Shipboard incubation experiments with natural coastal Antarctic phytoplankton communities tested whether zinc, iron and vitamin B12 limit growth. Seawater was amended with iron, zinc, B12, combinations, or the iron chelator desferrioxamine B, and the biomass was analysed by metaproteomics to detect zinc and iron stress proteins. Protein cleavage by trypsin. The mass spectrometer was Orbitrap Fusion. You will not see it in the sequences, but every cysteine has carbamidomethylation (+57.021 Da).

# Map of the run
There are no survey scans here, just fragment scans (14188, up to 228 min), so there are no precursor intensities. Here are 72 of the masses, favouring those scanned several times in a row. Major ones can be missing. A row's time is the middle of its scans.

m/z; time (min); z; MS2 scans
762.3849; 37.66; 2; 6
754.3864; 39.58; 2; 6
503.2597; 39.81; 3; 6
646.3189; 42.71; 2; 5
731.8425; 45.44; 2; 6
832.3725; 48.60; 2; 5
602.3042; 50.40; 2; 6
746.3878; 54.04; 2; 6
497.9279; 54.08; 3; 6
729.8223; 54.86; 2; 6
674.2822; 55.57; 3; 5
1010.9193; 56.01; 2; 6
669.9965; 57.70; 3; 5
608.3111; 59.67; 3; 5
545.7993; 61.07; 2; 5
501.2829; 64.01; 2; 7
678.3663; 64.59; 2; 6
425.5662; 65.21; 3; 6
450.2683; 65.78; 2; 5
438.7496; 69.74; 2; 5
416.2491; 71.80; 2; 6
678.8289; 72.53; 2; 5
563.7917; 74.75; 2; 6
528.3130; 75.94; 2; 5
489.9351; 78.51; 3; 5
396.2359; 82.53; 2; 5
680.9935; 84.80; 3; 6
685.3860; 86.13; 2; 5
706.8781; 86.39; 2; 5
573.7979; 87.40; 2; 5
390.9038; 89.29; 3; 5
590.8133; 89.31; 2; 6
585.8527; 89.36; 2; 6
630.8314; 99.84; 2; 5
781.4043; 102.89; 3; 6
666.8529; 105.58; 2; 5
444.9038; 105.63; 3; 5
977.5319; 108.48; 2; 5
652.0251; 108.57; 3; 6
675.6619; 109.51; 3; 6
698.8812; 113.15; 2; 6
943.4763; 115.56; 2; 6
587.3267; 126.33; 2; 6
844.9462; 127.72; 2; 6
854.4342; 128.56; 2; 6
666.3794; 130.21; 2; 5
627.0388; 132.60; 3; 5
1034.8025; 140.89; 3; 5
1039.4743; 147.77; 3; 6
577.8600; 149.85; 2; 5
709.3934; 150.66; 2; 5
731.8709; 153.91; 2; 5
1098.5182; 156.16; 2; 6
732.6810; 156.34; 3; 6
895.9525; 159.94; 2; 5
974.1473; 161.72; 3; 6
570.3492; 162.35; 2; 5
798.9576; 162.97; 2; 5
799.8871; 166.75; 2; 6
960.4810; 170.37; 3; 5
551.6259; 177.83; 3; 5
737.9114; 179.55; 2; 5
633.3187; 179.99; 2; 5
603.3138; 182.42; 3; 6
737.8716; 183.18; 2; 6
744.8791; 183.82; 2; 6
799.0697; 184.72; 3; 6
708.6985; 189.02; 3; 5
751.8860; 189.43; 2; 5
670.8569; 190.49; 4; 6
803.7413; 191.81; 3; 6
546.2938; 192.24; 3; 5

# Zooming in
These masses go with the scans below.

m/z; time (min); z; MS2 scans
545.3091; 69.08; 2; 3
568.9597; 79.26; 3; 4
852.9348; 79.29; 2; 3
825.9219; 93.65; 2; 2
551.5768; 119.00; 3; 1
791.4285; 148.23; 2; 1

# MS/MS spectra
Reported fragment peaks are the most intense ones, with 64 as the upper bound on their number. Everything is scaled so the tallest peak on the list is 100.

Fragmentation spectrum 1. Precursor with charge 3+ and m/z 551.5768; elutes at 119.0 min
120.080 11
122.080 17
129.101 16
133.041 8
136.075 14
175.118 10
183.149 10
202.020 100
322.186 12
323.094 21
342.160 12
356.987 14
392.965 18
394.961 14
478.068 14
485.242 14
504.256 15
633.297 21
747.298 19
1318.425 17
Hits:
* ARFEELCM[Oxidation]DYFR (prob. 0.90)
Annotated peaks: 120.080 [imm(F)], 133.041 [imm(C(cam))], 136.075 [imm(Y)], 175.118 [y1], 322.186 [y2], 504.256 [b4], 633.297 [b5]

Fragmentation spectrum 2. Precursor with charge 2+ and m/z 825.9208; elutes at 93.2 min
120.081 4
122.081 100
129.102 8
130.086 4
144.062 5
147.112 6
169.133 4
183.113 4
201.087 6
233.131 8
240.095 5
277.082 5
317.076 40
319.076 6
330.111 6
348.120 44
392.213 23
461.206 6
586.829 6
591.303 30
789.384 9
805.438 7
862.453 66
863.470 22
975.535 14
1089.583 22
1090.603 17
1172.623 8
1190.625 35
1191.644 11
Hits:
* AEM[Oxidation]ITNLGTIAQSGTK (prob. 0.99)
Annotated peaks: 129.102 [y1-H2O], 130.086 [y1-NH3], 147.112 [y1], 201.087 [b2], 277.082 [internal-EM[Oxidation]], 330.111 [b3-H2O], 348.120 [b3], 392.213 [y4], 461.206 [b4], 591.303 [y6], 789.384 [b7], 805.438 [y8], 862.453 [y9], 975.535 [y10], 1089.583 [y11], 1172.623 [y12-H2O], 1190.625 [y12]

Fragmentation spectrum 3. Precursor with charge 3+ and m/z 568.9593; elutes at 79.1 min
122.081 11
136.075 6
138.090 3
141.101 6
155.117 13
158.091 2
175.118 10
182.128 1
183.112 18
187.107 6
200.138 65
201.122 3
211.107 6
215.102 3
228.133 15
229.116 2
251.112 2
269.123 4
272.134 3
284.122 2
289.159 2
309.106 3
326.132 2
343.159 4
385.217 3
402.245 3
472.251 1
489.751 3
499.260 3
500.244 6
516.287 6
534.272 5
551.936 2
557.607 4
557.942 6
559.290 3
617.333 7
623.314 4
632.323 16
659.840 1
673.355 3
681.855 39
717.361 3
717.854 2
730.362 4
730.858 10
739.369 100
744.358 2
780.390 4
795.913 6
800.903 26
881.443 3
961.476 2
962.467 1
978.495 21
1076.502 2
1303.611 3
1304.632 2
Hits:
* NLDVERPTYTNLNR (prob. 0.99)
Annotated peaks: 136.075 [imm(Y)], 158.091 [y1-NH3], 175.118 [y1], 187.107 [internal-DV-CO], 200.138 [a2], 201.122 [internal-LD-CO], 211.107 [b2-NH3], 215.102 [internal-DV], 228.133 [b2], 229.116 [internal-LD], 272.134 [y2-NH3], 289.159 [y2], 326.132 [b3-NH3], 343.159 [b3], 385.217 [y3-NH3], 402.245 [y3], 489.751 [y8(2+)], 499.260 [y4-NH3], 500.244 [internal-DVER], 516.287 [y4], 559.290 [y9-NH3(2+)], 617.333 [y5], 623.314 [y10-H2O(2+)], 632.323 [y10(2+)], 681.855 [y11(2+)], 730.362 [y12-H2O(2+)], 730.858 [y12-NH3(2+)], 739.369 [y12(2+)], 780.390 [y6], 795.913 [y13(2+)], 881.443 [y7], 961.476 [y8-NH3], 978.495 [y8], 1303.611 [b11]

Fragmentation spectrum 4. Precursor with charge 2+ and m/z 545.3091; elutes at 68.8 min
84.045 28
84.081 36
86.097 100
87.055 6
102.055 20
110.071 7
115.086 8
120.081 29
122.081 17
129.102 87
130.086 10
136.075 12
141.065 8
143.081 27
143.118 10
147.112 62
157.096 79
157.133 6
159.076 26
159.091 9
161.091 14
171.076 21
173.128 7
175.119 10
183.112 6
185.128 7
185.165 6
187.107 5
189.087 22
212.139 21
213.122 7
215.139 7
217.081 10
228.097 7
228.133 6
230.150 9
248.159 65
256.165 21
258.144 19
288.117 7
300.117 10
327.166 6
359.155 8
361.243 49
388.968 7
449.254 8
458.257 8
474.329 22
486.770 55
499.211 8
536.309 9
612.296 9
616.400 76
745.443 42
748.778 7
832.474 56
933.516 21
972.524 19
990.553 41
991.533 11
Hits:
* VGTSEAALLTK (prob. 0.99)
Annotated peaks: 84.045 [imm(E-H2O)], 84.081 [imm(K-NH3)], 86.097 [imm(L/I)], 102.055 [imm(E)], 115.086 [internal-AA-CO], 129.102 [a2], 130.086 [y1-NH3], 141.065 [internal-GT-H2O], 143.081 [internal-AA], 147.112 [y1], 157.096 [b2], 157.133 [internal-AL-CO], 159.076 [internal-GT], 161.091 [internal-TS-CO], 171.076 [internal-TS-H2O], 185.128 [internal-AL], 189.087 [internal-TS], 215.139 [internal-LT], 217.081 [internal-SE], 230.150 [a3], 248.159 [y2], 256.165 [internal-AAL], 258.144 [b3], 288.117 [internal-SEA], 327.166 [b4-H2O], 359.155 [internal-SEAA], 361.243 [y3], 458.257 [y9-H2O(2+)], 474.329 [y4], 486.770 [y10-H2O(2+)], 536.309 [parent-H2O(2+)], 616.400 [y6], 745.443 [y7], 832.474 [y8], 933.516 [y9], 972.524 [y10-H2O]

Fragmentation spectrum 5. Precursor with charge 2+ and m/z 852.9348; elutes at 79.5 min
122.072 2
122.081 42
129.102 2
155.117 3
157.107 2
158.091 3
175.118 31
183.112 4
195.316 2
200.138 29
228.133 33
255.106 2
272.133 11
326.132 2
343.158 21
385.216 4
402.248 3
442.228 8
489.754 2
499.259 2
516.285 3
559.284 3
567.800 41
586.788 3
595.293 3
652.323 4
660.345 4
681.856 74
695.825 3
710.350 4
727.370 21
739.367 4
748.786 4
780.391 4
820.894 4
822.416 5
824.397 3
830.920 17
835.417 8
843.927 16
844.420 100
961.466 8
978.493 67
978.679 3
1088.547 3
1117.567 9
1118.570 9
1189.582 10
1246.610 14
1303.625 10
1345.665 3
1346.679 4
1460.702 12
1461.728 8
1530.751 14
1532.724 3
Same neutral mass as scan 3, at another charge and at about the same time. Recurring here: scan 3's y1, y3, y4, y6, y8, y8(2+), y11(2+) and y12(2+).
Hits:
* NLDVERPTYTNLNR (prob. 0.99)
Annotated peaks: 157.107 [y1-H2O], 158.091 [y1-NH3], 175.118 [y1], 200.138 [a2], 228.133 [b2], 272.133 [y2-NH3], 326.132 [b3-NH3], 343.158 [b3], 385.216 [y3-NH3], 402.248 [y3], 442.228 [b4], 489.754 [y8(2+)], 499.259 [y4-NH3], 516.285 [y4], 559.284 [y9-NH3(2+)], 567.800 [y9(2+)], 586.788 [b10-NH3(2+)], 595.293 [b10(2+)], 652.323 [b11(2+)], 681.856 [y11(2+)], 710.350 [b6-NH3], 727.370 [b6], 739.367 [y12(2+)], 780.391 [y6], 843.927 [parent-H2O(2+)], 844.420 [parent-NH3(2+)], 961.466 [y8-NH3], 978.493 [y8], 1088.547 [b9], 1117.567 [y9-NH3], 1118.570 [y9-NH3 M+1], 1189.582 [b10], 1246.610 [y10-NH3], 1303.625 [b11], 1345.665 [y11-NH3], 1346.679 [y11-NH3 M+1], 1460.702 [y12-NH3], 1530.751 [b13]

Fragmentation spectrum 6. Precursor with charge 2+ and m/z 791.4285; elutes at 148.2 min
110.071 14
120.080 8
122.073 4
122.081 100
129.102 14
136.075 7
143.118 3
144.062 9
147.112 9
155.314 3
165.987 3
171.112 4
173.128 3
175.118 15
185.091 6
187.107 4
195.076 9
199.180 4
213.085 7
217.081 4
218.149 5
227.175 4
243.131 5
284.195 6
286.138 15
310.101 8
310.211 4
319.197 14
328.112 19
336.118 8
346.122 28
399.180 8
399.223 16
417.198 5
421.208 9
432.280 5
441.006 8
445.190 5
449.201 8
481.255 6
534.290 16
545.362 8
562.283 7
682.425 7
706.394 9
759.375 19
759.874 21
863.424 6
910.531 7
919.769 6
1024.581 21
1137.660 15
Hits:
* ETDVINDLHLLTAK (prob. 0.99)
Annotated peaks: 110.071 [imm(H)], 129.102 [y1-H2O], 147.112 [y1], 213.085 [b2-H2O], 218.149 [y2], 319.197 [y3], 328.112 [b3-H2O], 346.122 [b3], 417.198 [a4], 432.280 [y4], 445.190 [b4], 545.362 [y5], 682.425 [y6], 910.531 [y8], 1024.581 [y9], 1137.660 [y10]

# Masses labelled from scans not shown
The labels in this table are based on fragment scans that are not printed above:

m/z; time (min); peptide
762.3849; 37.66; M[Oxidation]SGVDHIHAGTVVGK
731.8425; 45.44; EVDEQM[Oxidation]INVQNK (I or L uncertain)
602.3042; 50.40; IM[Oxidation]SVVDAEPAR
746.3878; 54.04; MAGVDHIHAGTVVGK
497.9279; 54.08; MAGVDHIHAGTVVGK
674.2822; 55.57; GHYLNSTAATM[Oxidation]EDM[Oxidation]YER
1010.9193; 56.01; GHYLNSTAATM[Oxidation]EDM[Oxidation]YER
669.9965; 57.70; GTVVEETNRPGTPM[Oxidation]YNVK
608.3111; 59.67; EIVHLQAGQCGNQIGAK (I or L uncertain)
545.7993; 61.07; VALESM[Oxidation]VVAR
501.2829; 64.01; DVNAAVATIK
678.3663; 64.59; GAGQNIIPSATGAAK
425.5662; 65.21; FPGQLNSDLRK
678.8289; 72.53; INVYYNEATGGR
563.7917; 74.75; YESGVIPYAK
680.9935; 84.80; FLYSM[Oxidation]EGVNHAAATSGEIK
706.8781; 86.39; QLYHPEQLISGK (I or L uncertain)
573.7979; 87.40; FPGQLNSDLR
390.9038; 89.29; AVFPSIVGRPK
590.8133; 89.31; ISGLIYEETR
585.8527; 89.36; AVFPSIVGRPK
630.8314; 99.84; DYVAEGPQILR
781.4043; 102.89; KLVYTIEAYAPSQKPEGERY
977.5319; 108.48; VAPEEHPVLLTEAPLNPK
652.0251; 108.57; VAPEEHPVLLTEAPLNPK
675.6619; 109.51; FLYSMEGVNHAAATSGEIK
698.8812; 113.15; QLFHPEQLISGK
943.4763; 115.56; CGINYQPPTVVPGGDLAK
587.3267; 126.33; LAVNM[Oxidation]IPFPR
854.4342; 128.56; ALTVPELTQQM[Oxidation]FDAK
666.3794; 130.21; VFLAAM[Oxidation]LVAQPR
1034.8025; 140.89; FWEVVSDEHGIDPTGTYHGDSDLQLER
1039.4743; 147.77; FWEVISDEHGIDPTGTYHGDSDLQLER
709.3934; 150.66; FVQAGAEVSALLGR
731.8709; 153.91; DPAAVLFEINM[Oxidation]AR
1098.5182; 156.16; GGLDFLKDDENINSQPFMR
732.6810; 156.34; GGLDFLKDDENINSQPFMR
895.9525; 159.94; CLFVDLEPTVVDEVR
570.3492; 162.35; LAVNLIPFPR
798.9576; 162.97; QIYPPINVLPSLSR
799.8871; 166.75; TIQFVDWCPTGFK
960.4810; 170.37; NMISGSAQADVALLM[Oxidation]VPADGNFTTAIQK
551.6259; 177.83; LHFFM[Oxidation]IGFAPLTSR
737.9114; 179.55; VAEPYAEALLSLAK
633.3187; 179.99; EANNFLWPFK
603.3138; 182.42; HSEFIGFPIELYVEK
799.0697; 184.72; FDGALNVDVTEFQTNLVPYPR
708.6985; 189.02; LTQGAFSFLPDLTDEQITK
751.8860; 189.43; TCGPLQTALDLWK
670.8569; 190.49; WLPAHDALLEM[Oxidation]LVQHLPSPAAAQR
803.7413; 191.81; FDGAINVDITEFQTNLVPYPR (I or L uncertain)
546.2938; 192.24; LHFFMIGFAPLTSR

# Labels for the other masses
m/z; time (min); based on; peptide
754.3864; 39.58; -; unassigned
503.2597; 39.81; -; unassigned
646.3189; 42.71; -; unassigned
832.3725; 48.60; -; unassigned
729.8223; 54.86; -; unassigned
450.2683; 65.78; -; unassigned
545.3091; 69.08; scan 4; VGTSEAALLTK
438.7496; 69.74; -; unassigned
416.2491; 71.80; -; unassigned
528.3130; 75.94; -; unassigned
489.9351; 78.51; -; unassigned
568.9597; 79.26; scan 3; NLDVERPTYTNLNR
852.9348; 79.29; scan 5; NLDVERPTYTNLNR
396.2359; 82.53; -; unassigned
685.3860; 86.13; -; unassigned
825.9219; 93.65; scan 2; AEM[Oxidation]ITNLGTIAQSGTK
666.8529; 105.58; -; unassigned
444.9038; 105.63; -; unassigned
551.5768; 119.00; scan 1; ARFEELCM[Oxidation]DYFR
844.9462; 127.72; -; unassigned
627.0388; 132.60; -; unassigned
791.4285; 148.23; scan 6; ETDVINDLHLLTAK
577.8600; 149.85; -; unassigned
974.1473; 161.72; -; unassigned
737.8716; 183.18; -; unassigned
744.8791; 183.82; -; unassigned